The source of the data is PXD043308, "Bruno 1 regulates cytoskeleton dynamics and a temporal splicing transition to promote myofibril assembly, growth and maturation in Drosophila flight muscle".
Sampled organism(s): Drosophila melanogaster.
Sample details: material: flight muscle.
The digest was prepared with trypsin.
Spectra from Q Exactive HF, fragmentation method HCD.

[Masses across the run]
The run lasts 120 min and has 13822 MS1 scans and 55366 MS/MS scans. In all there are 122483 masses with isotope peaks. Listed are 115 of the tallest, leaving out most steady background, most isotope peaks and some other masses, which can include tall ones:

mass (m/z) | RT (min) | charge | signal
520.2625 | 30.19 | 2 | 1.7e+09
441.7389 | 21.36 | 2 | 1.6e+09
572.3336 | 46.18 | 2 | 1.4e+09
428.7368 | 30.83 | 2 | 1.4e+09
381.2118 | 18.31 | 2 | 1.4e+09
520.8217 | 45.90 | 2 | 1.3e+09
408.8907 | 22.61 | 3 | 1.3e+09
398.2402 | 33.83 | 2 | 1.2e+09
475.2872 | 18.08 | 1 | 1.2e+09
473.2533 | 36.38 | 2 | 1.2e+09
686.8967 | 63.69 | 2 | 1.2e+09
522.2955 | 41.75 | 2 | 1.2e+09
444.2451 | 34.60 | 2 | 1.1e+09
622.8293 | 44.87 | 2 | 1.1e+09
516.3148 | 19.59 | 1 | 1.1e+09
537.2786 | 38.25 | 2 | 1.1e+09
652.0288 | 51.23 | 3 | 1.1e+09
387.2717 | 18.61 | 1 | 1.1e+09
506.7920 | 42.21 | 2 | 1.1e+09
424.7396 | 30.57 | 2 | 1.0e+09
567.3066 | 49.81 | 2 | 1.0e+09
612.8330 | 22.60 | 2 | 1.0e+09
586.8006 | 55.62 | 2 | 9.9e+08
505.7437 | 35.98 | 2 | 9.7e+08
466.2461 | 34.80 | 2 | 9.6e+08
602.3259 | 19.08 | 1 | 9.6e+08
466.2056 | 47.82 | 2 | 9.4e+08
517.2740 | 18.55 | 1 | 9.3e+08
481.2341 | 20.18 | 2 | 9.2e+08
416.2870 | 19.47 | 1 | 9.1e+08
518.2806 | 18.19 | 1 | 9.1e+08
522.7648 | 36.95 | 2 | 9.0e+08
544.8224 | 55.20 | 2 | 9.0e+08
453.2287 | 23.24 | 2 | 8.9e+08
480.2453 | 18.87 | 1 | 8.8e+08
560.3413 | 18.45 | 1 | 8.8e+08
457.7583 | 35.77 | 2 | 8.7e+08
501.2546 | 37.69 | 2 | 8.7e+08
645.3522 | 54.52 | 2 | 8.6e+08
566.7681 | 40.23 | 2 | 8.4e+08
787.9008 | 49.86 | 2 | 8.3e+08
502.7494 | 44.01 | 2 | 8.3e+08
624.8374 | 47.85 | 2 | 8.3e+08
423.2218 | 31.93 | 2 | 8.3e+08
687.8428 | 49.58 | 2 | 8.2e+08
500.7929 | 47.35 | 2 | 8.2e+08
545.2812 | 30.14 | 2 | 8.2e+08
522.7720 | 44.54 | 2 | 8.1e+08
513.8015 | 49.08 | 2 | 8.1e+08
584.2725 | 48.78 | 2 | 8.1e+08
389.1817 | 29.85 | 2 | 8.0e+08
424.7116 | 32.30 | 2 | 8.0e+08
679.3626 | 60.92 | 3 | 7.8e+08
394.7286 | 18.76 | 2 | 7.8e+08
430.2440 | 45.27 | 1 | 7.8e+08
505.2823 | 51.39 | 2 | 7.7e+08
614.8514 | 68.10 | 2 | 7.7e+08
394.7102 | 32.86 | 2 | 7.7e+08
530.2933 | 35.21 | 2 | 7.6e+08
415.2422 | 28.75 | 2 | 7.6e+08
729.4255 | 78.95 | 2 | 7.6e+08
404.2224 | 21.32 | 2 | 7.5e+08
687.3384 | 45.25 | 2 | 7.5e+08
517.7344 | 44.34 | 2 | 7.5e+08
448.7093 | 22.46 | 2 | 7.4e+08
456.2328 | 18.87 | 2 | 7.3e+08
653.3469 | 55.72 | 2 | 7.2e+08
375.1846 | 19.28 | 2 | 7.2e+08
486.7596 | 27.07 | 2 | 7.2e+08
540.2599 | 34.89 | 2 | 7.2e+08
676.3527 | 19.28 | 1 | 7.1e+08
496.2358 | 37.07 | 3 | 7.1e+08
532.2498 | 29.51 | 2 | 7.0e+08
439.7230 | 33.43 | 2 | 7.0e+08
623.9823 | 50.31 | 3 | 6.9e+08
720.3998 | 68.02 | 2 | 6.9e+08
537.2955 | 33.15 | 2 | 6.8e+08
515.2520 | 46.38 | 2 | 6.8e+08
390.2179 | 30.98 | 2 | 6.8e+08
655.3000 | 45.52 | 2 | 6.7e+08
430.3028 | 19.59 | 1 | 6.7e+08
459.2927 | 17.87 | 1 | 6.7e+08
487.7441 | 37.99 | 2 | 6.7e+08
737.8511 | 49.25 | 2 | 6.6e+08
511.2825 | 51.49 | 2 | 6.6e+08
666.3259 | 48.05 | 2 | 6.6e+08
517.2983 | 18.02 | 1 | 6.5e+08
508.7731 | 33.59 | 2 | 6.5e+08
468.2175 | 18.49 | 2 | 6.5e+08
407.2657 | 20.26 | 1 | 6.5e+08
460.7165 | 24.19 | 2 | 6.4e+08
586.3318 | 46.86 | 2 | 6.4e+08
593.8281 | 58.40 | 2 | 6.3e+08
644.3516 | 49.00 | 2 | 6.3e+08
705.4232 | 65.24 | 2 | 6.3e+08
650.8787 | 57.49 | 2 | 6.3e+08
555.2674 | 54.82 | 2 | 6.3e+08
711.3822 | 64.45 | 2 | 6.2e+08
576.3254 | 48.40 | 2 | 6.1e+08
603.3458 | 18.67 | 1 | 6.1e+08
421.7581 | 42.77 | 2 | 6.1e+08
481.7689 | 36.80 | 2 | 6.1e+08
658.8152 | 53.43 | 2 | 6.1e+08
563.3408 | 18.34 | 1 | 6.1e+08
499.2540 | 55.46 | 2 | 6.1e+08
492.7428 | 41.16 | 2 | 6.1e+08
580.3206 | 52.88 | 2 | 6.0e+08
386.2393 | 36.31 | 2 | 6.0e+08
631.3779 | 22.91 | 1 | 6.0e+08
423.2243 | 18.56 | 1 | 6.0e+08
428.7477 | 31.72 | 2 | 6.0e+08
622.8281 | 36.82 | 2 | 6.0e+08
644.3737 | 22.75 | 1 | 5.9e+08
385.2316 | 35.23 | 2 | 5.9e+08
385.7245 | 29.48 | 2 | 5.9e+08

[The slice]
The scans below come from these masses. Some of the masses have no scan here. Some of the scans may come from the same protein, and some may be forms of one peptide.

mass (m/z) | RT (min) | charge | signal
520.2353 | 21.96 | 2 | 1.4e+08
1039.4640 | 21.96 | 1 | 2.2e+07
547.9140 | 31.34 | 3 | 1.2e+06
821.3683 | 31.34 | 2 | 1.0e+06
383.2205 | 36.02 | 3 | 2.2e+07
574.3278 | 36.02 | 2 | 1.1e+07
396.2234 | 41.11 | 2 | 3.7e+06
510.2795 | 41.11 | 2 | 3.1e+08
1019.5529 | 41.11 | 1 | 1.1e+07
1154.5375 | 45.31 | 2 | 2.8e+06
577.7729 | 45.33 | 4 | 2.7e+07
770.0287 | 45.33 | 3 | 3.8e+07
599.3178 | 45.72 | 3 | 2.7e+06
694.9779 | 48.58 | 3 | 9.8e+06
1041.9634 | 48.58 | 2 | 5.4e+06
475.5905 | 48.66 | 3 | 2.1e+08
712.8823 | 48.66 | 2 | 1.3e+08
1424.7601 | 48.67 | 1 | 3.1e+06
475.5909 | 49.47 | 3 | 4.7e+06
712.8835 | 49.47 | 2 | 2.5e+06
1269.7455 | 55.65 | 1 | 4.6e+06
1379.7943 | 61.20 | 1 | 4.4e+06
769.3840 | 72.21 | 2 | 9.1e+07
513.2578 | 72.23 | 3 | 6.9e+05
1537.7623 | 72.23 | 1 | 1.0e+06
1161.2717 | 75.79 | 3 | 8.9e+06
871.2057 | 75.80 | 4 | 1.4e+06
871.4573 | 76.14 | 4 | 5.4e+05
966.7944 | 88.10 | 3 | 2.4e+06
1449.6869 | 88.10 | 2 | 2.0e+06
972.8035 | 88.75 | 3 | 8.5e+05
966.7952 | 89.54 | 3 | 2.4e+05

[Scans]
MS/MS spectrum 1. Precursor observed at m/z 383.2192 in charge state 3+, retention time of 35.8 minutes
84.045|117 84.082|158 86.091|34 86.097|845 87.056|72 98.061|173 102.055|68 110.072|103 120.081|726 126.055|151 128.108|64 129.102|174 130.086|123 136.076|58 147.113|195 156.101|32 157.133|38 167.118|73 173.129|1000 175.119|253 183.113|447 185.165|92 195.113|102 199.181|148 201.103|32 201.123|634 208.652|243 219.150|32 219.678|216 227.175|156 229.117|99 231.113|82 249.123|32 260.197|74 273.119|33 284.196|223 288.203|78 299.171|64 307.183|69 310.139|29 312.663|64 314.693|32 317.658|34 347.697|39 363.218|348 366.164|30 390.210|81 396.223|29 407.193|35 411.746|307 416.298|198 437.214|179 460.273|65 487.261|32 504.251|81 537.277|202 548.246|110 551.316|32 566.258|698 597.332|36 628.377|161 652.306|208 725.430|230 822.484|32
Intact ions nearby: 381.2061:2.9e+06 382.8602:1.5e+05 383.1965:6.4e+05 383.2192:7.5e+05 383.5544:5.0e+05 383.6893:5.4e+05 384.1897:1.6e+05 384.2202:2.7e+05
Top candidate: EVPPPPDLRK [very strong]
Annotated peaks: 147.113 = y_1 | 416.298 = y_3 | 208.652 = y_3++ | 628.377 = y_5 | 314.693 = y_5++ | 725.430 = y_6 | 363.218 = y_6++ | 822.484 = y_7 | 411.746 = y_7++ | 460.273 = y_8++ | 307.183 = y_8+++ | 229.117 = b_2 | 129.102 = y_1-H2O | 130.086 = y_1-NH3 | 102.055 = a_1 | 201.123 = a_2 | 310.139 = internal-PPD | 407.193 = internal-PPPD | 84.045 = Imm-E-H2O | 84.082 = Imm-K-NH3 | 86.097 = Imm-L/I

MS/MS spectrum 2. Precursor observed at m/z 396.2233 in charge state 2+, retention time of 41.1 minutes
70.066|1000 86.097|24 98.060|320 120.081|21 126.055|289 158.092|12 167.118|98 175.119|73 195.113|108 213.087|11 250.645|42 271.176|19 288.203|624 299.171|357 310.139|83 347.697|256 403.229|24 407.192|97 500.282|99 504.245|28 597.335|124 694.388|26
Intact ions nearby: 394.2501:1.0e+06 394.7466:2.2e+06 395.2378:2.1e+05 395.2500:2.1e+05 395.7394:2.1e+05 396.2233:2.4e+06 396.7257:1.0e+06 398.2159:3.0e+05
Top candidate: PPPPDLR [very strong]
Annotated peaks: 175.119 = y_1 | 288.203 = y_2 | 403.229 = y_3 | 500.282 = y_4 | 250.645 = y_4++ | 597.335 = y_5 | 299.171 = y_5++ | 694.388 = y_6 | 347.697 = y_6++ | 195.113 = b_2 | 504.245 = b_5 | 158.092 = y_1-NH3 | 271.176 = y_2-NH3 | 167.118 = a_2 | 213.087 = internal-PD | 310.139 = internal-PPD | 407.192 = internal-PPPD | 70.066 = Imm-P | 86.097 = Imm-L/I

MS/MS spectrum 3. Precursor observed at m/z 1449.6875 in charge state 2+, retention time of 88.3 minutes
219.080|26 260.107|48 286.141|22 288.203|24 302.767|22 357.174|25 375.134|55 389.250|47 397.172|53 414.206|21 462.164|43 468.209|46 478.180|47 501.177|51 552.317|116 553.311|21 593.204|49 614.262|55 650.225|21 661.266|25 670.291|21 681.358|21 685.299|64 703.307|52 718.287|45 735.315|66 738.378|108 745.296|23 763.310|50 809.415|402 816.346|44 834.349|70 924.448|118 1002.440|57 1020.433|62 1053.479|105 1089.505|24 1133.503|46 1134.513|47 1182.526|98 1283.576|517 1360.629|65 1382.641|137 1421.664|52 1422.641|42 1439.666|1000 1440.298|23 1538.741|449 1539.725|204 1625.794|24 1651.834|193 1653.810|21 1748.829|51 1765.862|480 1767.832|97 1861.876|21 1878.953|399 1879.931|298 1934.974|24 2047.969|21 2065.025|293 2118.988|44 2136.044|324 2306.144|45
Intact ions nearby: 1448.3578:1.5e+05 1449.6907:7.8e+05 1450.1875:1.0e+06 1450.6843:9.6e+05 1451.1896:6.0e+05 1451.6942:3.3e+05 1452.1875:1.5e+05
Top candidate: MSMQDGIAWLNLVGVTEEDAGEYTLR [very strong]
Annotated peaks: 288.203 = y_2 | 389.250 = y_3 | 552.317 = y_4 | 681.358 = y_5 | 738.378 = y_6 | 809.415 = y_7 | 924.448 = y_8 | 1053.479 = y_9 | 1182.526 = y_10 | 1283.576 = y_11 | 1382.641 = y_12 | 1439.666 = y_13 | 1538.741 = y_14 | 1651.834 = y_15 | 1765.862 = y_16 | 1878.953 = y_17 | 2065.025 = y_18 | 2136.044 = y_19 | 2306.144 = y_21 | 219.080 = b_2 | 478.180 = b_4 | 593.204 = b_5 | 650.225 = b_6 | 763.310 = b_7 | 834.349 = b_8 | 1020.433 = b_9 | 1133.503 = b_10 | 1360.629 = b_12 | 1421.664 = y_13-H2O | 1422.641 = y_13-NH3 | 1748.829 = y_16-NH3 | 2047.969 = y_18-NH3 | 745.296 = b_7-H2O | 816.346 = b_8-H2O | 735.315 = a_7 | 260.107 = internal-MQ | 286.141 = internal-DGI | 357.174 = internal-DGIA | 375.134 = internal-MQD | 462.164 = internal-SMQD | 1134.513 = b_10 isotope

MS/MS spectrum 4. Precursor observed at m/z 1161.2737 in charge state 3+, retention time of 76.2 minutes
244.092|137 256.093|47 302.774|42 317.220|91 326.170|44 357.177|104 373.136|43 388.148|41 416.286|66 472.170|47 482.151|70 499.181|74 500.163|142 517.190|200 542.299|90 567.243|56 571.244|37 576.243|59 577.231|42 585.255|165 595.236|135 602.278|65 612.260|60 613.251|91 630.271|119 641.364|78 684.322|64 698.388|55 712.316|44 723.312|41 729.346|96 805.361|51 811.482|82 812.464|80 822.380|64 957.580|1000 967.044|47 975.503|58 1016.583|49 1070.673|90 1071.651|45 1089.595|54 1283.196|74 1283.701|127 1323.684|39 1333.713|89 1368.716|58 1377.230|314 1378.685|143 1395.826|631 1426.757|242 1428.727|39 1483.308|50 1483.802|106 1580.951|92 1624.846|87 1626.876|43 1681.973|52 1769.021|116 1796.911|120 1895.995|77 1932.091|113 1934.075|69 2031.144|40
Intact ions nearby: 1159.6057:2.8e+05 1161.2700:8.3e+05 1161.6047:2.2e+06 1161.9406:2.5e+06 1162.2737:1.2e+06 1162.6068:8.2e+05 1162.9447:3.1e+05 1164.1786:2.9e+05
Top candidate: GSENEIVSTC[+57.0215]NLFVYSTGKPEVIPPTFVVGIK [very strong]
Annotated peaks: 317.220 = y_3 | 416.286 = y_4 | 957.580 = y_9 | 1070.673 = y_10 | 1395.826 = y_13 | 1580.951 = y_15 | 1681.973 = y_16 | 1769.021 = y_17 | 1932.091 = y_18 | 2031.144 = y_19 | 1089.595 = y_20++ | 1283.196 = y_23++ | 1333.713 = y_24++ | 1377.230 = y_25++ | 1426.757 = y_26++ | 1483.308 = y_27++ | 388.148 = b_4 | 517.190 = b_5 | 630.271 = b_6 | 729.346 = b_7 | 641.364 = y_12-NH3++ | 1368.716 = y_25-NH3++ | 256.093 = b_3-H2O | 499.181 = b_5-H2O | 500.163 = b_5-NH3 | 612.260 = b_6-H2O | 613.251 = b_6-NH3 | 712.316 = b_7-NH3 | 602.278 = a_6 | 244.092 = internal-EN | 326.170 = internal-PEV | 357.177 = internal-NEI | 373.136 = internal-ENE | 542.299 = internal-PPTFV | 1283.701 = y_23++ isotope | 1483.802 = y_27++ isotope

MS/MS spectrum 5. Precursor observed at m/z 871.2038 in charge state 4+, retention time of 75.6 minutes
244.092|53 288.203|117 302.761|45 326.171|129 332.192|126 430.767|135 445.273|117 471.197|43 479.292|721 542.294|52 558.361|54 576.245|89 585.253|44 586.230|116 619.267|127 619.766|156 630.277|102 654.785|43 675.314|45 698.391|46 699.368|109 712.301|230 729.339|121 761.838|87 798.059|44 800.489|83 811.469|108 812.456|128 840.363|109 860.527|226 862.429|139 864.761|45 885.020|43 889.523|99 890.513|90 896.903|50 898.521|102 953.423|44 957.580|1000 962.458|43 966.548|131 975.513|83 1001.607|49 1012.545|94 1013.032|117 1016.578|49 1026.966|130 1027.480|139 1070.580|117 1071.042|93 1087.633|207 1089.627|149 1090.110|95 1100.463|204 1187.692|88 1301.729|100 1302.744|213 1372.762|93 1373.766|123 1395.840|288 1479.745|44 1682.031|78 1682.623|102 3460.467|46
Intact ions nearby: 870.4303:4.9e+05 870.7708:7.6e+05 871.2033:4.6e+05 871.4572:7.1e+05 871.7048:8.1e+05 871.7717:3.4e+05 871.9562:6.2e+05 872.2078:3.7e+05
The same neutral mass as scan 4, at another charge. Shared peaks include scan 4's b_6, b_7, y_9 and y_13.
Top candidate: GSENEIVSTC[+57.0215]NLFVYSTGKPEVIPPTFVVGIK [strong]
Annotated peaks: 860.527 = y_8 | 430.767 = y_8++ | 957.580 = y_9 | 479.292 = y_9++ | 1395.840 = y_13 | 885.020 = y_17++ | 966.548 = y_18++ | 1089.627 = y_20++ | 630.277 = b_6 | 729.339 = b_7 | 326.171 = internal-PEV
Probably co-isolated: AFDHDGAGSIEHADVSSILEILGQK, charge 3, m/z 870.43; its peaks: 332.192 = y_3 | 471.197 = b_4 | 558.361 = y_5 | 586.230 = b_5 | 800.489 = y_7 | 1087.633 = y_10 | 1100.463 = b_11 | 1301.729 = y_12

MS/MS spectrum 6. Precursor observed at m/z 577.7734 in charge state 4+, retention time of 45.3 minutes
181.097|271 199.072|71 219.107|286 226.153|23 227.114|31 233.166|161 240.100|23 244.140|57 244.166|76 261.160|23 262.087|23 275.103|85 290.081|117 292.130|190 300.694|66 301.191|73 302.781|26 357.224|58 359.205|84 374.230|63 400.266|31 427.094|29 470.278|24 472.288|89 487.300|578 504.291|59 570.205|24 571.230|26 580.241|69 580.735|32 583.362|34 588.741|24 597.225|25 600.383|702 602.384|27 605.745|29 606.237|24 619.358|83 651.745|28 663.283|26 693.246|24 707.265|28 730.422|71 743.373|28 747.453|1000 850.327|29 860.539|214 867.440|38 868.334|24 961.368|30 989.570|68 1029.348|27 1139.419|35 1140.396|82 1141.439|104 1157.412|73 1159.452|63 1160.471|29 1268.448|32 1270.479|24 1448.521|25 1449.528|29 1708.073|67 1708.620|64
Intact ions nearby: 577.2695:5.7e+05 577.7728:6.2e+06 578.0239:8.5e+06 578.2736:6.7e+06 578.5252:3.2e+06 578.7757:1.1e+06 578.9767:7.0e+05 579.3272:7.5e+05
Top candidate: YQQVDHDDGTC[+57.0215]ELFISRPK [very strong]
Annotated peaks: 244.166 = y_2 | 400.266 = y_3 | 487.300 = y_4 | 600.383 = y_5 | 300.694 = y_5++ | 747.453 = y_6 | 374.230 = y_6++ | 860.539 = y_7 | 989.570 = y_8 | 292.130 = b_2 | 1159.452 = b_10 | 580.241 = b_10++ | 1448.521 = b_12 | 470.278 = y_4-NH3 | 583.362 = y_5-NH3 | 730.422 = y_6-NH3 | 275.103 = b_2-NH3 | 571.230 = b_10-H2O++ | 651.745 = b_11-NH3++ | 233.166 = internal-LF-CO | 244.140 = internal-SR | 261.160 = internal-LF | 262.087 = internal-TC[+57.0215] | 290.081 = internal-C[+57.0215]E | 357.224 = internal-ISR | 504.291 = internal-FISR | 1449.528 = b_12 isotope

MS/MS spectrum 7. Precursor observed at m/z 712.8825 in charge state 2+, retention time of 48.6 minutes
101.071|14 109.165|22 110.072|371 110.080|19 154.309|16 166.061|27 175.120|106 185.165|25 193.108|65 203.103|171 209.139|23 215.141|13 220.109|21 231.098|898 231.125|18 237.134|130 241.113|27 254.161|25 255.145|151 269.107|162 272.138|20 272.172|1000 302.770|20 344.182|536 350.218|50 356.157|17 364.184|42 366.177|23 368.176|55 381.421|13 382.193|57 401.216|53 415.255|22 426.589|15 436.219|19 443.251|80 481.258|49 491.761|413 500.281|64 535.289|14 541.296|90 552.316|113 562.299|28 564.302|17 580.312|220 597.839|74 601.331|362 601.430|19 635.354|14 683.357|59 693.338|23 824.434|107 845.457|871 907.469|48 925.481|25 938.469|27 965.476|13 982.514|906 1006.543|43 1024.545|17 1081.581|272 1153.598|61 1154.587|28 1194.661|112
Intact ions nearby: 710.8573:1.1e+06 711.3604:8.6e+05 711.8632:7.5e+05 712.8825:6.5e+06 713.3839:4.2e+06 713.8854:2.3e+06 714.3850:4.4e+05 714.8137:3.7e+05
Top candidate: TEIVHMITVEPR [very strong]
Annotated peaks: 175.120 = y_1 | 272.172 = y_2 | 401.216 = y_3 | 500.281 = y_4 | 601.331 = y_5 | 845.457 = y_7 | 982.514 = y_8 | 491.761 = y_8++ | 1081.581 = y_9 | 541.296 = y_9++ | 1194.661 = y_10 | 597.839 = y_10++ | 231.098 = b_2 | 344.182 = b_3 | 443.251 = b_4 | 580.312 = b_5 | 824.434 = b_7 | 925.481 = b_8 | 1024.545 = b_9 | 1153.598 = b_10 | 254.161 = y_2-H2O | 255.145 = y_2-NH3 | 562.299 = b_5-H2O | 693.338 = b_6-H2O | 907.469 = b_8-H2O | 1006.543 = b_9-H2O | 203.103 = a_2 | 415.255 = a_4 | 552.316 = a_5 | 209.139 = internal-VH-CO | 215.141 = internal-IT | 237.134 = internal-VH | 241.113 = internal-HM-CO | 269.107 = internal-HM | 350.218 = internal-IVH | 368.176 = internal-VHM | 382.193 = internal-HMI | 481.258 = internal-IVHM | 110.072 = Imm-H

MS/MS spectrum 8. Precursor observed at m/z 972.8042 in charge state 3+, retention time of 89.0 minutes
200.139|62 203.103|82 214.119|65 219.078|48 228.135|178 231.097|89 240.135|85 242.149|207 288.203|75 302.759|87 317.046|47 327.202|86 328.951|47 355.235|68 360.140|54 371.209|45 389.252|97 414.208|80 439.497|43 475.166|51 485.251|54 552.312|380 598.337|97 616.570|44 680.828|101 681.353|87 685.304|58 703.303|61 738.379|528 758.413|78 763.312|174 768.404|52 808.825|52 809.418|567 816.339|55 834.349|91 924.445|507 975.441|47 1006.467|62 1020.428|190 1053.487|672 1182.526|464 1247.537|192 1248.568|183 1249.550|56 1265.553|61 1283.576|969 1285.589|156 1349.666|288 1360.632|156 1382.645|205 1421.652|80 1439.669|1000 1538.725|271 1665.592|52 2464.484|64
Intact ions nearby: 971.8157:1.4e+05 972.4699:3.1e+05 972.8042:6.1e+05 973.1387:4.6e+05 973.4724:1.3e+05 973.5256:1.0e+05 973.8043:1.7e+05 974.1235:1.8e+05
Top candidate: MSMQDGIAW[+15.9949]LNLVGVTEEDAGEYTLR with an M+2 precursor [strong] or MSM[+15.9949]QDGIAWLNLVGVTEEDAGEYTLR with an M+2 precursor [very weak]
The doubt is over which residue is modified.
Annotated peaks (best match): 288.203 = y_2 | 389.252 = y_3 | 552.312 = y_4 | 681.353 = y_5 | 738.379 = y_6 | 809.418 = y_7 | 924.445 = y_8 | 1053.487 = y_9 | 1182.526 = y_10 | 1283.576 = y_11 | 1382.645 = y_12 | 1439.669 = y_13 | 1538.725 = y_14 | 219.078 = b_2 | 763.312 = b_7 | 834.349 = b_8 | 1265.553 = y_11-H2O | 1421.652 = y_13-H2O | 816.339 = b_8-H2O | 200.139 = internal-LN-CO | 203.103 = internal-TE-CO | 228.135 = internal-LN | 231.097 = internal-TE | 242.149 = internal-GIA | 327.202 = internal-NLV | 360.140 = internal-TEE | 475.166 = internal-TEED

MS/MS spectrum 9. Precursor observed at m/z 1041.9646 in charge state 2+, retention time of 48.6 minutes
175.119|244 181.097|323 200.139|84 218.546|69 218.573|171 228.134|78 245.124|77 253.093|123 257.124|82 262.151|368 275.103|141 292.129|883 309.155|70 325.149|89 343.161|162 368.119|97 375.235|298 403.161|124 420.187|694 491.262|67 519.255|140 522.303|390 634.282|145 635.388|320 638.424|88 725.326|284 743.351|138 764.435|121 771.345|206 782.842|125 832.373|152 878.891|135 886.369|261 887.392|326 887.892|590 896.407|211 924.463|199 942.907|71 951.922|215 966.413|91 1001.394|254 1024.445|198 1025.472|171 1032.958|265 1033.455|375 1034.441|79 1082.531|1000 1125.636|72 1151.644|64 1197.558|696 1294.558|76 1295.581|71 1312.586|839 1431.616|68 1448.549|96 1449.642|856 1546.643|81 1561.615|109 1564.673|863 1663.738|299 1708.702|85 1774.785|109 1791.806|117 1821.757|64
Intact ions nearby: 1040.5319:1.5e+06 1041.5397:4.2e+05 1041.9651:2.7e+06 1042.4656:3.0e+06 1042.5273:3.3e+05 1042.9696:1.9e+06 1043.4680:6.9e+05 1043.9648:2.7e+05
Compared with scan 6, the neutral mass is about 225.15 Da lighter. The peaks in common include that scan's b_2 and b_12. Shifted by that mass: that scan's y_3 to 175.119 (y_1 here), y_4 to 262.151 (y_2 here), y_5 to 375.235 (y_3 here), y_6 to 522.303 (y_4 here), y_7 to 635.388 (y_5 here).
Top candidate: YQQVDHDDGTC[+57.0215]ELFISR [very strong]
Annotated peaks: 175.119 = y_1 | 262.151 = y_2 | 375.235 = y_3 | 522.303 = y_4 | 635.388 = y_5 | 764.435 = y_6 | 924.463 = y_7 | 1082.531 = y_9 | 1197.558 = y_10 | 1312.586 = y_11 | 1449.642 = y_12 | 725.326 = y_12++ | 1564.673 = y_13 | 782.842 = y_13++ | 1663.738 = y_14 | 832.373 = y_14++ | 1791.806 = y_15 | 896.407 = y_15++ | 292.129 = b_2 | 420.187 = b_3 | 519.255 = b_4 | 634.282 = b_5 | 771.345 = b_6 | 886.369 = b_7 | 1001.394 = b_8 | 1448.549 = b_12 | 1561.615 = b_13 | 1708.702 = b_14 | 1821.757 = b_15 | 245.124 = y_2-NH3 | 1546.643 = y_13-H2O | 1774.785 = y_15-NH3 | 887.392 = y_15-H2O++ | 887.892 = y_15-NH3++ | 951.922 = y_16-NH3++ | 275.103 = b_2-NH3 | 403.161 = b_3-NH3 | 491.262 = a_4 | 743.351 = a_6 | 1032.958 = parent-H2O++ | 1033.455 = parent-NH3++ | 200.139 = internal-QV-CO | 228.134 = internal-QV | 253.093 = internal-DH | 257.124 = internal-QQ | 343.161 = internal-QVD | 368.119 = internal-DHD

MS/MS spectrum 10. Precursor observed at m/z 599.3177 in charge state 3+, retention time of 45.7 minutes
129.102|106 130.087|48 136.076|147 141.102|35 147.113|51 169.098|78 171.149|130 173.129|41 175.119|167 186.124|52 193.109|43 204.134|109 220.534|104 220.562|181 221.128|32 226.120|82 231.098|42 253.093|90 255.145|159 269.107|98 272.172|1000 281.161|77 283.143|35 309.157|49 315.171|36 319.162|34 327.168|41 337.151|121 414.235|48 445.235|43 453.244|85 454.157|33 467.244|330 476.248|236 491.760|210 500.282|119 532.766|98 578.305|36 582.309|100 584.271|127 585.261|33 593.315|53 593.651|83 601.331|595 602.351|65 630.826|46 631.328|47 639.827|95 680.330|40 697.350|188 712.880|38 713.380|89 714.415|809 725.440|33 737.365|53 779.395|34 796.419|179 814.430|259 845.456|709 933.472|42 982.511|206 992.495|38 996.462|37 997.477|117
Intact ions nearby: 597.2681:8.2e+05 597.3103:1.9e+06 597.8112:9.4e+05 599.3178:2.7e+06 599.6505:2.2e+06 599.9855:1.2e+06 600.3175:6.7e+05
Top candidate: EGK[+57.0215]TEIVHMITVEPR [weak] or [+57.0215]-EGKTEIVHMITVEPR [very weak]
The doubt is over which residue is modified.
Annotated peaks (best match): 175.119 = y_1 | 272.172 = y_2 | 500.282 = y_4 | 601.331 = y_5 | 714.415 = y_6 | 845.456 = y_7 | 982.511 = y_8 | 491.760 = y_8++ | 712.880 = y_12++ | 814.430 = b_7 | 476.248 = b_8++ | 255.145 = y_2-NH3 | 584.271 = b_5-H2O | 697.350 = b_6-H2O | 796.419 = b_7-H2O | 933.472 = b_8-H2O | 467.244 = b_8-H2O++ | 532.766 = b_9-H2O++ | 639.827 = b_11-H2O++ | 593.315 = parent-H2O+++ | 231.098 = internal-TE | 269.107 = internal-HM | 593.651 = parent-H2O+++ isotope

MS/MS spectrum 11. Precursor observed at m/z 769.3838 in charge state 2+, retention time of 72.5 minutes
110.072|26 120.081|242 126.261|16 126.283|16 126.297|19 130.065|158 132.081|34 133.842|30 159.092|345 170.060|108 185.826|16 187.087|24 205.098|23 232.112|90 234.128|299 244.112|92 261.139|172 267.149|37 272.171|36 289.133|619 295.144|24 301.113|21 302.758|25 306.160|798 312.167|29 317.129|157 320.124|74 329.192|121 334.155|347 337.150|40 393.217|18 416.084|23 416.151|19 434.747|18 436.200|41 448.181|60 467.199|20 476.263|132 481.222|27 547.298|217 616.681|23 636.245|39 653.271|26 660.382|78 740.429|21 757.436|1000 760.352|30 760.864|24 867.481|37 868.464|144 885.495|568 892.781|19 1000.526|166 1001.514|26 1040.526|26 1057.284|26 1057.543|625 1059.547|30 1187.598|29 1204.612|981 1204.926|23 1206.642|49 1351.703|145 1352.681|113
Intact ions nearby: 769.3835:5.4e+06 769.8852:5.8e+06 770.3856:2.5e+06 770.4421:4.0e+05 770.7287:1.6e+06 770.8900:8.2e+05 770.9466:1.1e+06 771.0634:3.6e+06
Top candidate: WFFGDQPIAFGPR [very strong]
Annotated peaks: 272.171 = y_2 | 329.192 = y_3 | 476.263 = y_4 | 547.298 = y_5 | 660.382 = y_6 | 757.436 = y_7 | 885.495 = y_8 | 1000.526 = y_9 | 1057.543 = y_10 | 1204.612 = y_11 | 334.155 = b_2 | 481.222 = b_3 | 653.271 = b_5 | 312.167 = y_3-NH3 | 868.464 = y_8-NH3 | 306.160 = a_2 | 760.864 = parent-NH3++ | 205.098 = internal-FG | 267.149 = internal-FF-CO | 295.144 = internal-FF | 301.113 = internal-GDQ | 320.124 = internal-FGD | 448.181 = internal-FGDQ | 120.081 = Imm-F | 159.092 = Imm-W

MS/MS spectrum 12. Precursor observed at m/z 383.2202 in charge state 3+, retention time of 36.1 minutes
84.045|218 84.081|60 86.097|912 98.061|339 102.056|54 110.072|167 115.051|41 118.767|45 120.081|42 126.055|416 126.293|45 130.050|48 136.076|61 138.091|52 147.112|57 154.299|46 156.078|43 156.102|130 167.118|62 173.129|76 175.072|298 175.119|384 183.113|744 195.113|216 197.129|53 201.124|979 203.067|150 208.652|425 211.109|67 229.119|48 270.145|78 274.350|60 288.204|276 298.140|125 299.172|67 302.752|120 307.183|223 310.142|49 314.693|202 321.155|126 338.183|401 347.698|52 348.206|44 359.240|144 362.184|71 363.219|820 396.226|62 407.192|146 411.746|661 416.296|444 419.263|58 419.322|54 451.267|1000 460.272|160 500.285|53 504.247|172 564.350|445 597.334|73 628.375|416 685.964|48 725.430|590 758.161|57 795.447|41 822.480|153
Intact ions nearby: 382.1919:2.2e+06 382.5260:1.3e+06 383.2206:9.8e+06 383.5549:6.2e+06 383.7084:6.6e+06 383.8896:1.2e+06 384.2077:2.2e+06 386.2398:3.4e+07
Same precursor as scan 1 and at about the same time. Recurring here: that scan's y_5, y_5++, y_6, y_6++, y_7, y_7++, y_8++ and y_8+++.
Top candidate: EVPPPPDLRK [very strong]
Annotated peaks: 147.112 = y_1 | 416.296 = y_3 | 208.652 = y_3++ | 628.375 = y_5 | 314.693 = y_5++ | 725.430 = y_6 | 363.219 = y_6++ | 822.480 = y_7 | 411.746 = y_7++ | 460.272 = y_8++ | 307.183 = y_8+++ | 229.119 = b_2 | 451.267 = y_8-H2O++ | 211.109 = b_2-H2O | 102.056 = a_1 | 201.124 = a_2 | 167.118 = internal-PP-CO | 195.113 = internal-PP | 197.129 = internal-VP | 310.142 = internal-PPD | 407.192 = internal-PPPD | 504.247 = internal-PPPPD | 84.045 = Imm-E-H2O | 84.081 = Imm-K-NH3 | 86.097 = Imm-L/I

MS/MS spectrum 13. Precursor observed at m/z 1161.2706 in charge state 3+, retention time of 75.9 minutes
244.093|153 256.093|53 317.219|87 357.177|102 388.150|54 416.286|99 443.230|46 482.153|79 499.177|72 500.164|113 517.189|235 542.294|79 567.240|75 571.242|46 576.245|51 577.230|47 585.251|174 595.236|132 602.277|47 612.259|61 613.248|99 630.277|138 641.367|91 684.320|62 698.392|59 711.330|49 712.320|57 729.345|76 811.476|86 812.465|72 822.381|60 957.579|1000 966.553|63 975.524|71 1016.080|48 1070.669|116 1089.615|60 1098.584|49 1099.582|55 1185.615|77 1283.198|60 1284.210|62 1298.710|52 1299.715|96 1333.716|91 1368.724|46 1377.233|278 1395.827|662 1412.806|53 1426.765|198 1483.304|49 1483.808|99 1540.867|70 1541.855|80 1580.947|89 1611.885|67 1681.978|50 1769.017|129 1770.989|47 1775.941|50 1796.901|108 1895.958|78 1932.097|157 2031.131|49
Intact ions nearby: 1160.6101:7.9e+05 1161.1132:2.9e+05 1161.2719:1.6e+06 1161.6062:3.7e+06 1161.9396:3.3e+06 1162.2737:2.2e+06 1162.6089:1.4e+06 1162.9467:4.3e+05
The same neutral mass as scan 5, at another charge and at about the same time. The peaks in common include scan 5's b_6, b_7, y_9, y_13, y_18++ and y_20++.
Top candidate: GSENEIVSTC[+57.0215]NLFVYSTGKPEVIPPTFVVGIK [very strong]
Annotated peaks: 317.219 = y_3 | 416.286 = y_4 | 957.579 = y_9 | 1070.669 = y_10 | 1395.827 = y_13 | 1580.947 = y_15 | 1681.978 = y_16 | 1769.017 = y_17 | 1932.097 = y_18 | 966.553 = y_18++ | 2031.131 = y_19 | 1016.080 = y_19++ | 1089.615 = y_20++ | 1283.198 = y_23++ | 1333.716 = y_24++ | 1377.233 = y_25++ | 1426.765 = y_26++ | 1483.304 = y_27++ | 388.150 = b_4 | 517.189 = b_5 | 630.277 = b_6 | 729.345 = b_7 | 641.367 = y_12-NH3++ | 1368.724 = y_25-NH3++ | 256.093 = b_3-H2O | 499.177 = b_5-H2O | 500.164 = b_5-NH3 | 612.259 = b_6-H2O | 613.248 = b_6-NH3 | 711.330 = b_7-H2O | 712.320 = b_7-NH3 | 602.277 = a_6 | 244.093 = internal-EN | 357.177 = internal-NEI | 443.230 = internal-PPTF | 542.294 = internal-PPTFV | 1483.808 = y_27++ isotope

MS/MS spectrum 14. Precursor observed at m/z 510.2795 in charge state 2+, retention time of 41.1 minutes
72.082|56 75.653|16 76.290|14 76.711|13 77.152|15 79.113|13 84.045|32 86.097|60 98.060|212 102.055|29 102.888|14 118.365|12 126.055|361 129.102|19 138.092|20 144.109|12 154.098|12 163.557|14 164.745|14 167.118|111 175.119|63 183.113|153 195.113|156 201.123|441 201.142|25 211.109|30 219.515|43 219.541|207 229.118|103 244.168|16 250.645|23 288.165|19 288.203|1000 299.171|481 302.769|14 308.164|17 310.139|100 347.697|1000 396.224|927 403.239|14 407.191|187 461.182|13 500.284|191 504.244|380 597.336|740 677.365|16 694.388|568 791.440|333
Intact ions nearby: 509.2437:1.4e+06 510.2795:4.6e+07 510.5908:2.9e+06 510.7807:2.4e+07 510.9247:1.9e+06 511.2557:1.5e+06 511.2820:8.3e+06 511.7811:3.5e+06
Compared with scan 1, this peptide measures about 128.09 Da lighter. The peaks in common include that scan's b_2. Shifted by that mass, divided by the ion's charge: that scan's y_3 to 288.203 (y_2 here), y_5 to 500.284 (y_4 here), y_5++ to 250.645 (y_4++ here), y_6 to 597.336 (y_5 here), y_6++ to 299.171 (y_5++ here).
Top candidate: EVPPPPDLR [very strong]
Annotated peaks: 175.119 = y_1 | 288.203 = y_2 | 500.284 = y_4 | 250.645 = y_4++ | 597.336 = y_5 | 299.171 = y_5++ | 694.388 = y_6 | 347.697 = y_6++ | 791.440 = y_7 | 396.224 = y_7++ | 229.118 = b_2 | 677.365 = y_6-NH3 | 211.109 = b_2-H2O | 308.164 = b_3-H2O | 102.055 = a_1 | 201.123 = a_2 | 167.118 = internal-PP-CO | 195.113 = internal-PP | 310.139 = internal-PPD | 407.191 = internal-PPPD | 504.244 = internal-PPPPD | 72.082 = Imm-V | 84.045 = Imm-E-H2O | 86.097 = Imm-L/I

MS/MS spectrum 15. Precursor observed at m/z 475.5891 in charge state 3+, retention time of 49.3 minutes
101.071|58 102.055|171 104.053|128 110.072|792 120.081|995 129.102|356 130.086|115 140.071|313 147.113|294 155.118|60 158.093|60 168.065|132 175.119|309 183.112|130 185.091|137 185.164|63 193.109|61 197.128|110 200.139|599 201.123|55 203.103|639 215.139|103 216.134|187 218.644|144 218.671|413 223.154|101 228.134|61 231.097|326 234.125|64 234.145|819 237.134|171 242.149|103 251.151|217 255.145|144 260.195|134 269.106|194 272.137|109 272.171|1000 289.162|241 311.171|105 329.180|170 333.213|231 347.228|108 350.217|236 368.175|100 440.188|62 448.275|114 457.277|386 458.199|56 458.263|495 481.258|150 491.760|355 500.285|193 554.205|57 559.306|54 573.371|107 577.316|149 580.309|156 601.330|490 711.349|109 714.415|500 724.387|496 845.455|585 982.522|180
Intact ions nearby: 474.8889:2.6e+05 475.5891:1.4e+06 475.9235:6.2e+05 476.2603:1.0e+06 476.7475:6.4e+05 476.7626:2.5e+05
Same neutral mass as scan 7, in a different charge state. Recurring here: that scan's b_5, y_1, y_2, y_4, y_5, y_7, y_8 and y_8++.
Top candidate: TEIVHMITVEPR [very strong]
Annotated peaks: 175.119 = y_1 | 272.171 = y_2 | 500.285 = y_4 | 601.330 = y_5 | 714.415 = y_6 | 845.455 = y_7 | 982.522 = y_8 | 491.760 = y_8++ | 231.097 = b_2 | 580.309 = b_5 | 711.349 = b_6 | 158.093 = y_1-NH3 | 255.145 = y_2-NH3 | 203.103 = a_2 | 350.217 = internal-IVH | 368.175 = internal-VHM | 481.258 = internal-IVHM | 102.055 = Imm-E | 104.053 = Imm-M | 110.072 = Imm-H
Probably co-isolated: NLFETISK, charge 2, m/z 476.26; its peaks: 147.113 = y_1 | 228.134 = b_2 | 234.145 = y_2 | 347.228 = y_3 | 448.275 = y_4 | 577.316 = y_5 | 724.387 = y_6

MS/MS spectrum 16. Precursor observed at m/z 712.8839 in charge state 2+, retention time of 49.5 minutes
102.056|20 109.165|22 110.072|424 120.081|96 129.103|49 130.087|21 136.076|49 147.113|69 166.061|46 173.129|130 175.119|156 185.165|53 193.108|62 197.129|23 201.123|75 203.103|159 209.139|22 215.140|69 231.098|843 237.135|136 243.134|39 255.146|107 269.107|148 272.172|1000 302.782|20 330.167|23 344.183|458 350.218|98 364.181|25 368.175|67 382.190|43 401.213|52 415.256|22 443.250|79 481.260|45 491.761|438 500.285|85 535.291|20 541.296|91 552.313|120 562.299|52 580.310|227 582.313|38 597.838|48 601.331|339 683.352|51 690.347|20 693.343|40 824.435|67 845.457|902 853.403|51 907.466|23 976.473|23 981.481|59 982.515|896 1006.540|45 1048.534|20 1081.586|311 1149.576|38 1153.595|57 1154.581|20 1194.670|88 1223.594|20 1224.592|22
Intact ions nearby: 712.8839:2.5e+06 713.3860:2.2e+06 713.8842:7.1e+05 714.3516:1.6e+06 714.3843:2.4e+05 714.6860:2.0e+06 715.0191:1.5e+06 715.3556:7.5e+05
Same precursor as scan 7. The peaks in common include that scan's y_5, y_7, y_8, y_8++, y_9, y_9++, y_10 and y_10++.
Top candidate: TEIVHMITVEPR [very strong]
Annotated peaks: 175.119 = y_1 | 272.172 = y_2 | 401.213 = y_3 | 500.285 = y_4 | 601.331 = y_5 | 845.457 = y_7 | 982.515 = y_8 | 491.761 = y_8++ | 1081.586 = y_9 | 541.296 = y_9++ | 1194.670 = y_10 | 597.838 = y_10++ | 231.098 = b_2 | 344.183 = b_3 | 443.250 = b_4 | 580.310 = b_5 | 824.435 = b_7 | 1153.595 = b_10 | 255.146 = y_2-NH3 | 562.299 = b_5-H2O | 693.343 = b_6-H2O | 907.466 = b_8-H2O | 1006.540 = b_9-H2O | 203.103 = a_2 | 415.256 = a_4 | 552.313 = a_5 | 173.129 = internal-TV-CO | 197.129 = internal-IT-H2O | 201.123 = internal-TV | 209.139 = internal-VH-CO | 215.140 = internal-IT | 237.135 = internal-VH | 243.134 = internal-EI | 269.107 = internal-HM | 330.167 = internal-TVE | 350.218 = internal-IVH | 368.175 = internal-VHM | 382.190 = internal-HMI | 481.260 = internal-IVHM | 102.056 = Imm-E | 110.072 = Imm-H

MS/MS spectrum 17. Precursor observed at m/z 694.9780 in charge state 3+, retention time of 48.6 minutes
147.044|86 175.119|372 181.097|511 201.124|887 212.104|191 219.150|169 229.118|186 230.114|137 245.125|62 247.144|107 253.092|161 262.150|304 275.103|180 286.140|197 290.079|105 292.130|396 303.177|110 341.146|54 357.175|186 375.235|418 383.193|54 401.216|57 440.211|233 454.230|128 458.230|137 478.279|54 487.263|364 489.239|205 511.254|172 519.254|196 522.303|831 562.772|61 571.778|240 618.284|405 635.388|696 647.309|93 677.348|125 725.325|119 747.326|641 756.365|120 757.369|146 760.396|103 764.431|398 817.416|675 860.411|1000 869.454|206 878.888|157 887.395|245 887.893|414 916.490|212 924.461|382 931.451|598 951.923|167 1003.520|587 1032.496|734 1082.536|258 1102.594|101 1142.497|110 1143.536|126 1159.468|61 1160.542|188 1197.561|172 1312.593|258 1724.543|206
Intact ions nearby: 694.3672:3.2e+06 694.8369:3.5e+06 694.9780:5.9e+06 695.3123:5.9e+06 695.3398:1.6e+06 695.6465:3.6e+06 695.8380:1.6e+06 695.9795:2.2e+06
Same neutral mass as scan 9, in a different charge state and at about the same time. Shared peaks include that scan's y_4, y_5, y_6, y_7, y_9, y_10, y_11 and y_12++.
Top candidate: YQQVDHDDGTC[+57.0215]ELFISR [very strong]
Annotated peaks: 175.119 = y_1 | 262.150 = y_2 | 375.235 = y_3 | 522.303 = y_4 | 635.388 = y_5 | 764.431 = y_6 | 924.461 = y_7 | 1082.536 = y_9 | 1197.561 = y_10 | 1312.593 = y_11 | 725.325 = y_12++ | 292.130 = b_2 | 519.254 = b_4 | 1159.468 = b_10 | 245.125 = y_2-NH3 | 887.395 = y_15-H2O++ | 887.893 = y_15-NH3++ | 951.923 = y_16-NH3++ | 275.103 = b_2-NH3

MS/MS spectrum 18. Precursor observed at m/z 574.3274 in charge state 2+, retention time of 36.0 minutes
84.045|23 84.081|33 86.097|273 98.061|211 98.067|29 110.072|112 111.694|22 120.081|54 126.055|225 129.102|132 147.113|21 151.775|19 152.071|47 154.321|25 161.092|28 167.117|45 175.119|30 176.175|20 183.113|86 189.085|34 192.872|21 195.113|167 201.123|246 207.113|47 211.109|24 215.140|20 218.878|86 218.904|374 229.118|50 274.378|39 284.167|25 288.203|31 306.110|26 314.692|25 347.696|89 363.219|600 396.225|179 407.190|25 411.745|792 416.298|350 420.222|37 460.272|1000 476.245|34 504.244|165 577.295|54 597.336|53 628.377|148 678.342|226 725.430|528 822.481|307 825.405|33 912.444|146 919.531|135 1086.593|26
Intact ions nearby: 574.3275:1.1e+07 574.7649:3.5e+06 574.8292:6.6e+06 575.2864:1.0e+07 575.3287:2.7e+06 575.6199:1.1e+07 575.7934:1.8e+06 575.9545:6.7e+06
Same neutral mass as scan 12, at another charge and at about the same time. Recurring here: scan 12's y_3, y_5, y_5++, y_6, y_6++, y_7, y_7++ and y_8++.
Top candidate: EVPPPPDLRK [very strong]
Annotated peaks: 147.113 = y_1 | 416.298 = y_3 | 628.377 = y_5 | 314.692 = y_5++ | 725.430 = y_6 | 363.219 = y_6++ | 822.481 = y_7 | 411.745 = y_7++ | 919.531 = y_8 | 460.272 = y_8++ | 229.118 = b_2 | 129.102 = y_1-H2O | 211.109 = b_2-H2O | 201.123 = a_2 | 167.117 = internal-PP-CO | 195.113 = internal-PP | 407.190 = internal-PPPD | 504.244 = internal-PPPPD | 84.045 = Imm-E-H2O | 84.081 = Imm-K-NH3 | 86.097 = Imm-L/I

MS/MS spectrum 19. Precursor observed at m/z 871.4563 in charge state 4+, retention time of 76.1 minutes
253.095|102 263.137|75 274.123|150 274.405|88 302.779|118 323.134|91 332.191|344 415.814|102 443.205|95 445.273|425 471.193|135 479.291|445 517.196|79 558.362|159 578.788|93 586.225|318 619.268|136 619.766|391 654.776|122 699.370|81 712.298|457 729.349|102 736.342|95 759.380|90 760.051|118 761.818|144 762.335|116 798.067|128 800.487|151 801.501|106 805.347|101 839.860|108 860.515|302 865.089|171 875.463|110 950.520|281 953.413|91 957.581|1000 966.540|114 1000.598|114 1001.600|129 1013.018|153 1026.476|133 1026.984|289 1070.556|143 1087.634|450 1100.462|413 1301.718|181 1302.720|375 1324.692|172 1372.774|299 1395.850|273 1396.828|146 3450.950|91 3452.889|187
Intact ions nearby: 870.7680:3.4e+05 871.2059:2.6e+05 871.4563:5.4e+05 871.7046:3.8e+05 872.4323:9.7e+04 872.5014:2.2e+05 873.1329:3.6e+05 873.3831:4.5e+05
Top candidate: GSENEIVSTC[+57.0215]NLFVYSTGKPEVIPPTFVVGIK with an M+1 precursor [weak]
Annotated peaks: 860.515 = y_8 | 957.581 = y_9 | 479.291 = y_9++ | 1395.850 = y_13 | 966.540 = y_18++ | 517.196 = b_5 | 729.349 = b_7 | 1324.692 = y_24-H2O++

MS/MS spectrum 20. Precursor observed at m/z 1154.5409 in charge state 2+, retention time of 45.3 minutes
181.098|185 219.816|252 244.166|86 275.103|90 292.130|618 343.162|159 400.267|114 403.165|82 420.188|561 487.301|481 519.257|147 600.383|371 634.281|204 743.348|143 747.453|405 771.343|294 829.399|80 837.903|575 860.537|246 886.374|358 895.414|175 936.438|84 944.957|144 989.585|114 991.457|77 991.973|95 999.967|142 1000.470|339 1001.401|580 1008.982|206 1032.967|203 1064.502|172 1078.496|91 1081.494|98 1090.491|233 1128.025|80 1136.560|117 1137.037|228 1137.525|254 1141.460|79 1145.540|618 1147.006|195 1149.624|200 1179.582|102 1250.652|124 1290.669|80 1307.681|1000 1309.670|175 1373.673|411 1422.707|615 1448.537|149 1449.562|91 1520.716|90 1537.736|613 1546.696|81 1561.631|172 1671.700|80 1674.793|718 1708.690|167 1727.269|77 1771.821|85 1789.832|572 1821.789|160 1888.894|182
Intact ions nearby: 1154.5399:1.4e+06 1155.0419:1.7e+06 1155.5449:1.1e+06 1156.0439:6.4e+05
The same neutral mass as scan 6, at another charge and at about the same time. Recurring here: that scan's b_12, y_2, y_3, y_4, y_5, y_6, y_7 and y_8.
Top candidate: YQQVDHDDGTC[+57.0215]ELFISRPK [very strong]
Annotated peaks: 244.166 = y_2 | 400.267 = y_3 | 487.301 = y_4 | 600.383 = y_5 | 747.453 = y_6 | 860.537 = y_7 | 989.585 = y_8 | 1149.624 = y_9 | 1250.652 = y_10 | 1307.681 = y_11 | 1422.707 = y_12 | 1537.736 = y_13 | 1674.793 = y_14 | 837.903 = y_14++ | 1789.832 = y_15 | 895.414 = y_15++ | 1888.894 = y_16 | 944.957 = y_16++ | 1008.982 = y_17++ | 292.130 = b_2 | 420.188 = b_3 | 519.257 = b_4 | 634.281 = b_5 | 771.343 = b_6 | 886.374 = b_7 | 1001.401 = b_8 | 1448.537 = b_12 | 1561.631 = b_13 | 1708.690 = b_14 | 1821.789 = b_15 | 1032.967 = b_17++ | 1081.494 = b_18++ | 1290.669 = y_11-NH3 | 1520.716 = y_13-NH3 | 829.399 = y_14-NH3++ | 1771.821 = y_15-H2O | 936.438 = y_16-NH3++ | 999.967 = y_17-H2O++ | 1000.470 = y_17-NH3++ | 1064.502 = y_18-NH3++ | 275.103 = b_2-NH3 | 403.165 = b_3-NH3 | 1141.460 = b_10-H2O | 743.348 = a_6 | 1145.540 = parent-H2O++ | 343.162 = internal-QVD

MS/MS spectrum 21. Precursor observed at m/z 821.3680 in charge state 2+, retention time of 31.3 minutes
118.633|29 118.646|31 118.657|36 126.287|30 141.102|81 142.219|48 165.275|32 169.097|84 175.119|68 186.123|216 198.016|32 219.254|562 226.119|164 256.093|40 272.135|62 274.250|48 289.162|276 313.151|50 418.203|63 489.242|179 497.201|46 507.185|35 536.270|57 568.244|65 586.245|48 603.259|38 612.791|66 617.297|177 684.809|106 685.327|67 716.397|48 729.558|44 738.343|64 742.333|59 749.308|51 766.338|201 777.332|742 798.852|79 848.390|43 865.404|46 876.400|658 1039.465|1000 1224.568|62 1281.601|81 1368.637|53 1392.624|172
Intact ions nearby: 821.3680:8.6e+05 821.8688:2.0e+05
Top candidate: ASDSGK[+57.0215]YVC[+57.0215]QAENR [strong]
Annotated peaks: 175.119 = y_1 | 289.162 = y_2 | 418.203 = y_3 | 489.242 = y_4 | 617.297 = y_5 | 777.332 = y_6 | 876.400 = y_7 | 1039.465 = y_8 | 1224.568 = y_9 | 612.791 = y_9++ | 1281.601 = y_10 | 1368.637 = y_11 | 742.333 = y_12++ | 766.338 = b_7 | 865.404 = b_8 | 272.135 = y_2-NH3 | 256.093 = b_3-H2O | 586.245 = b_6-NH3 | 749.308 = b_7-NH3 | 568.244 = b_10-H2O++ | 738.343 = a_7

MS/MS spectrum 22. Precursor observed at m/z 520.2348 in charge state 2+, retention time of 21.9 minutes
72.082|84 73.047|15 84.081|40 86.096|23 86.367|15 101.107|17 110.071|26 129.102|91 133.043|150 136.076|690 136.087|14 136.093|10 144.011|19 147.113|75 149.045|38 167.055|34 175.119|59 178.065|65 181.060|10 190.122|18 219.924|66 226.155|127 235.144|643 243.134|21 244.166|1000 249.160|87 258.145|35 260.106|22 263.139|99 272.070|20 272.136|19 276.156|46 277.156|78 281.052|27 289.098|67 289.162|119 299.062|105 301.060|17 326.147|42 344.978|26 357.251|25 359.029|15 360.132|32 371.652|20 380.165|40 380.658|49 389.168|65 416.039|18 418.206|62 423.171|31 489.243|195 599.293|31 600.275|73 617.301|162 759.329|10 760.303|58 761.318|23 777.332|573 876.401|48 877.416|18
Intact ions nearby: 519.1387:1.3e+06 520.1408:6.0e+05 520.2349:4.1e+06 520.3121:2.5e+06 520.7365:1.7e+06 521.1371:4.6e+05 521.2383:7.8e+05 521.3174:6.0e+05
Relative to scan 21, this peptide measures about 602.27 Da lighter. The peaks in common include scan 21's y_1, y_2, y_3, y_4, y_5, y_6 and y_7. Moved by the same mass: that scan's b_8 to 263.139 (b_2 here).
Top candidate: YVC[+57.0215]QAENR [very strong]
Annotated peaks: 175.119 = y_1 | 289.162 = y_2 | 418.206 = y_3 | 489.243 = y_4 | 617.301 = y_5 | 777.332 = y_6 | 389.168 = y_6++ | 876.401 = y_7 | 263.139 = b_2 | 423.171 = b_3 | 272.136 = y_2-NH3 | 599.293 = y_5-H2O | 600.275 = y_5-NH3 | 759.329 = y_6-H2O | 760.303 = y_6-NH3 | 380.165 = y_6-H2O++ | 380.658 = y_6-NH3++ | 235.144 = a_2 | 260.106 = internal-VC[+57.0215] | 289.098 = internal-C[+57.0215]Q | 360.132 = internal-C[+57.0215]QA | 72.082 = Imm-V | 133.043 = Imm-C(cam) | 136.076 = Imm-Y

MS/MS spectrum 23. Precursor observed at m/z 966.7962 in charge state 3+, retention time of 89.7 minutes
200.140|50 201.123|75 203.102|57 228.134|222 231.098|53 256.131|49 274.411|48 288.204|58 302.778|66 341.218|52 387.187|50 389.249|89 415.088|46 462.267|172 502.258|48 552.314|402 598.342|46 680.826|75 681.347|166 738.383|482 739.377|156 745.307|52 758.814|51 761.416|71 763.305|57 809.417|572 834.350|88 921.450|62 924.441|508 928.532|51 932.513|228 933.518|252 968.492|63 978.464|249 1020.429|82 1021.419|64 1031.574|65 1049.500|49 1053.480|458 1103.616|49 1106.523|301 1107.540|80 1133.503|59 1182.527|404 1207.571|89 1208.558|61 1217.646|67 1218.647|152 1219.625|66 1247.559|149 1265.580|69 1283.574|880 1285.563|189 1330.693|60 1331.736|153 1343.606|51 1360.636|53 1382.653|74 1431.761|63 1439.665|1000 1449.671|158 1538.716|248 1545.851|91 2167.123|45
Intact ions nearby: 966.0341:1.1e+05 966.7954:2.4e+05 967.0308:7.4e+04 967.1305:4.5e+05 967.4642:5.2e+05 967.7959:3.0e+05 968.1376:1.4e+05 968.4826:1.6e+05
Same neutral mass as scan 3, in a different charge state. Recurring here: scan 3's y_7, y_8, y_9, y_10, y_11, y_12, y_13 and y_14.
Top candidate: MSMQDGIAWLNLVGVTEEDAGEYTLR [very strong]
Annotated peaks: 288.204 = y_2 | 389.249 = y_3 | 552.314 = y_4 | 681.347 = y_5 | 738.383 = y_6 | 809.417 = y_7 | 924.441 = y_8 | 1053.480 = y_9 | 1182.527 = y_10 | 1283.574 = y_11 | 1382.653 = y_12 | 1439.665 = y_13 | 1538.716 = y_14 | 763.305 = b_7 | 834.350 = b_8 | 1020.429 = b_9 | 1133.503 = b_10 | 1247.559 = b_11 | 1360.636 = b_12 | 1265.580 = y_11-H2O | 745.307 = b_7-H2O | 1343.606 = b_12-NH3 | 200.140 = internal-LN-CO | 201.123 = internal-VT | 203.102 = internal-TE-CO | 228.134 = internal-LN | 231.098 = internal-TE | 341.218 = internal-LNL | 387.187 = internal-GVTE

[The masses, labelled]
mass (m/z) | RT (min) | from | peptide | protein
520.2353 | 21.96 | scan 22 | YVC[+57.0215]QAENR | Strn-Mlck
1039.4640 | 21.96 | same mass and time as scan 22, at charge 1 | YVC[+57.0215]QAENR | Strn-Mlck
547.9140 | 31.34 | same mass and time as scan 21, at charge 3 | ASDSGK[+57.0215]YVC[+57.0215]QAENR | Strn-Mlck
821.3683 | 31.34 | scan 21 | ASDSGK[+57.0215]YVC[+57.0215]QAENR | Strn-Mlck
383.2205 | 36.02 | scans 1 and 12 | EVPPPPDLRK | Strn-Mlck
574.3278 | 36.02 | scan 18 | EVPPPPDLRK | Strn-Mlck
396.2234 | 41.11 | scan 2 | PPPPDLR | Strn-Mlck
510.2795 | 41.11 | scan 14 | EVPPPPDLR | Strn-Mlck
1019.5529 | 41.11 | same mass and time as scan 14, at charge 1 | EVPPPPDLR | Strn-Mlck
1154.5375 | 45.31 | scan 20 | YQQVDHDDGTC[+57.0215]ELFISRPK | Strn-Mlck
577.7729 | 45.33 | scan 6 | YQQVDHDDGTC[+57.0215]ELFISRPK | Strn-Mlck
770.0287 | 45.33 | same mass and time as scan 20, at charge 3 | YQQVDHDDGTC[+57.0215]ELFISRPK | Strn-Mlck
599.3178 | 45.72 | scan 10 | EGK[+57.0215]TEIVHMITVEPR (only a guess) | Strn-Mlck, if the peptide is right
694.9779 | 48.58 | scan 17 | YQQVDHDDGTC[+57.0215]ELFISR | Strn-Mlck
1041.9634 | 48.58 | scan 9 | YQQVDHDDGTC[+57.0215]ELFISR | Strn-Mlck
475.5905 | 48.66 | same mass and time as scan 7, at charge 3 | TEIVHMITVEPR | Strn-Mlck
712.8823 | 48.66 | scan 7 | TEIVHMITVEPR | Strn-Mlck
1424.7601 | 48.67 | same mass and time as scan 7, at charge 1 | TEIVHMITVEPR | Strn-Mlck
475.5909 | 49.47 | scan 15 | TEIVHMITVEPR | Strn-Mlck
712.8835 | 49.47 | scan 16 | TEIVHMITVEPR | Strn-Mlck
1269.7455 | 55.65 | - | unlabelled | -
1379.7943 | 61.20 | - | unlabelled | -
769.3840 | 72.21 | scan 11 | WFFGDQPIAFGPR | Strn-Mlck
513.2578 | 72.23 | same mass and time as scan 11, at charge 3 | WFFGDQPIAFGPR | Strn-Mlck
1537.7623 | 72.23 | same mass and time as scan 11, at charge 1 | WFFGDQPIAFGPR | Strn-Mlck
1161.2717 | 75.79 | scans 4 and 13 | GSENEIVSTC[+57.0215]NLFVYSTGKPEVIPPTFVVGIK | Strn-Mlck
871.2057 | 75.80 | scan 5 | GSENEIVSTC[+57.0215]NLFVYSTGKPEVIPPTFVVGIK | Strn-Mlck
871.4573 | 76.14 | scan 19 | GSENEIVSTC[+57.0215]NLFVYSTGKPEVIPPTFVVGIK with an M+1 precursor (uncertain) | Strn-Mlck, if the peptide is right
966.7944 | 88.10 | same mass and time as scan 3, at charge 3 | MSMQDGIAWLNLVGVTEEDAGEYTLR | Strn-Mlck
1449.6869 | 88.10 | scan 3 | MSMQDGIAWLNLVGVTEEDAGEYTLR | Strn-Mlck
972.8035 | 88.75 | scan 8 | MSMQDGIAW[+15.9949]LNLVGVTEEDAGEYTLR with an M+2 precursor (site uncertain) | Strn-Mlck
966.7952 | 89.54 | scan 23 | MSMQDGIAWLNLVGVTEEDAGEYTLR | Strn-Mlck

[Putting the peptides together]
- Scans 1, 2, 3, 4, 5, 6, 7, 8, 9, 11, 12, 13, 14, 15, 16, 17, 18, 20, 21, 22 and 23: 11 peptides of Stretchin-Mlck, isoform R (Strn-Mlck, A1ZA73). These scans cover residues 1391-1423, 1427-1438, 1498-1507, 1541-1553, 1556-1581 and 1584-1615 of its 1918 residues. Scans 10 and 19 may belong here too.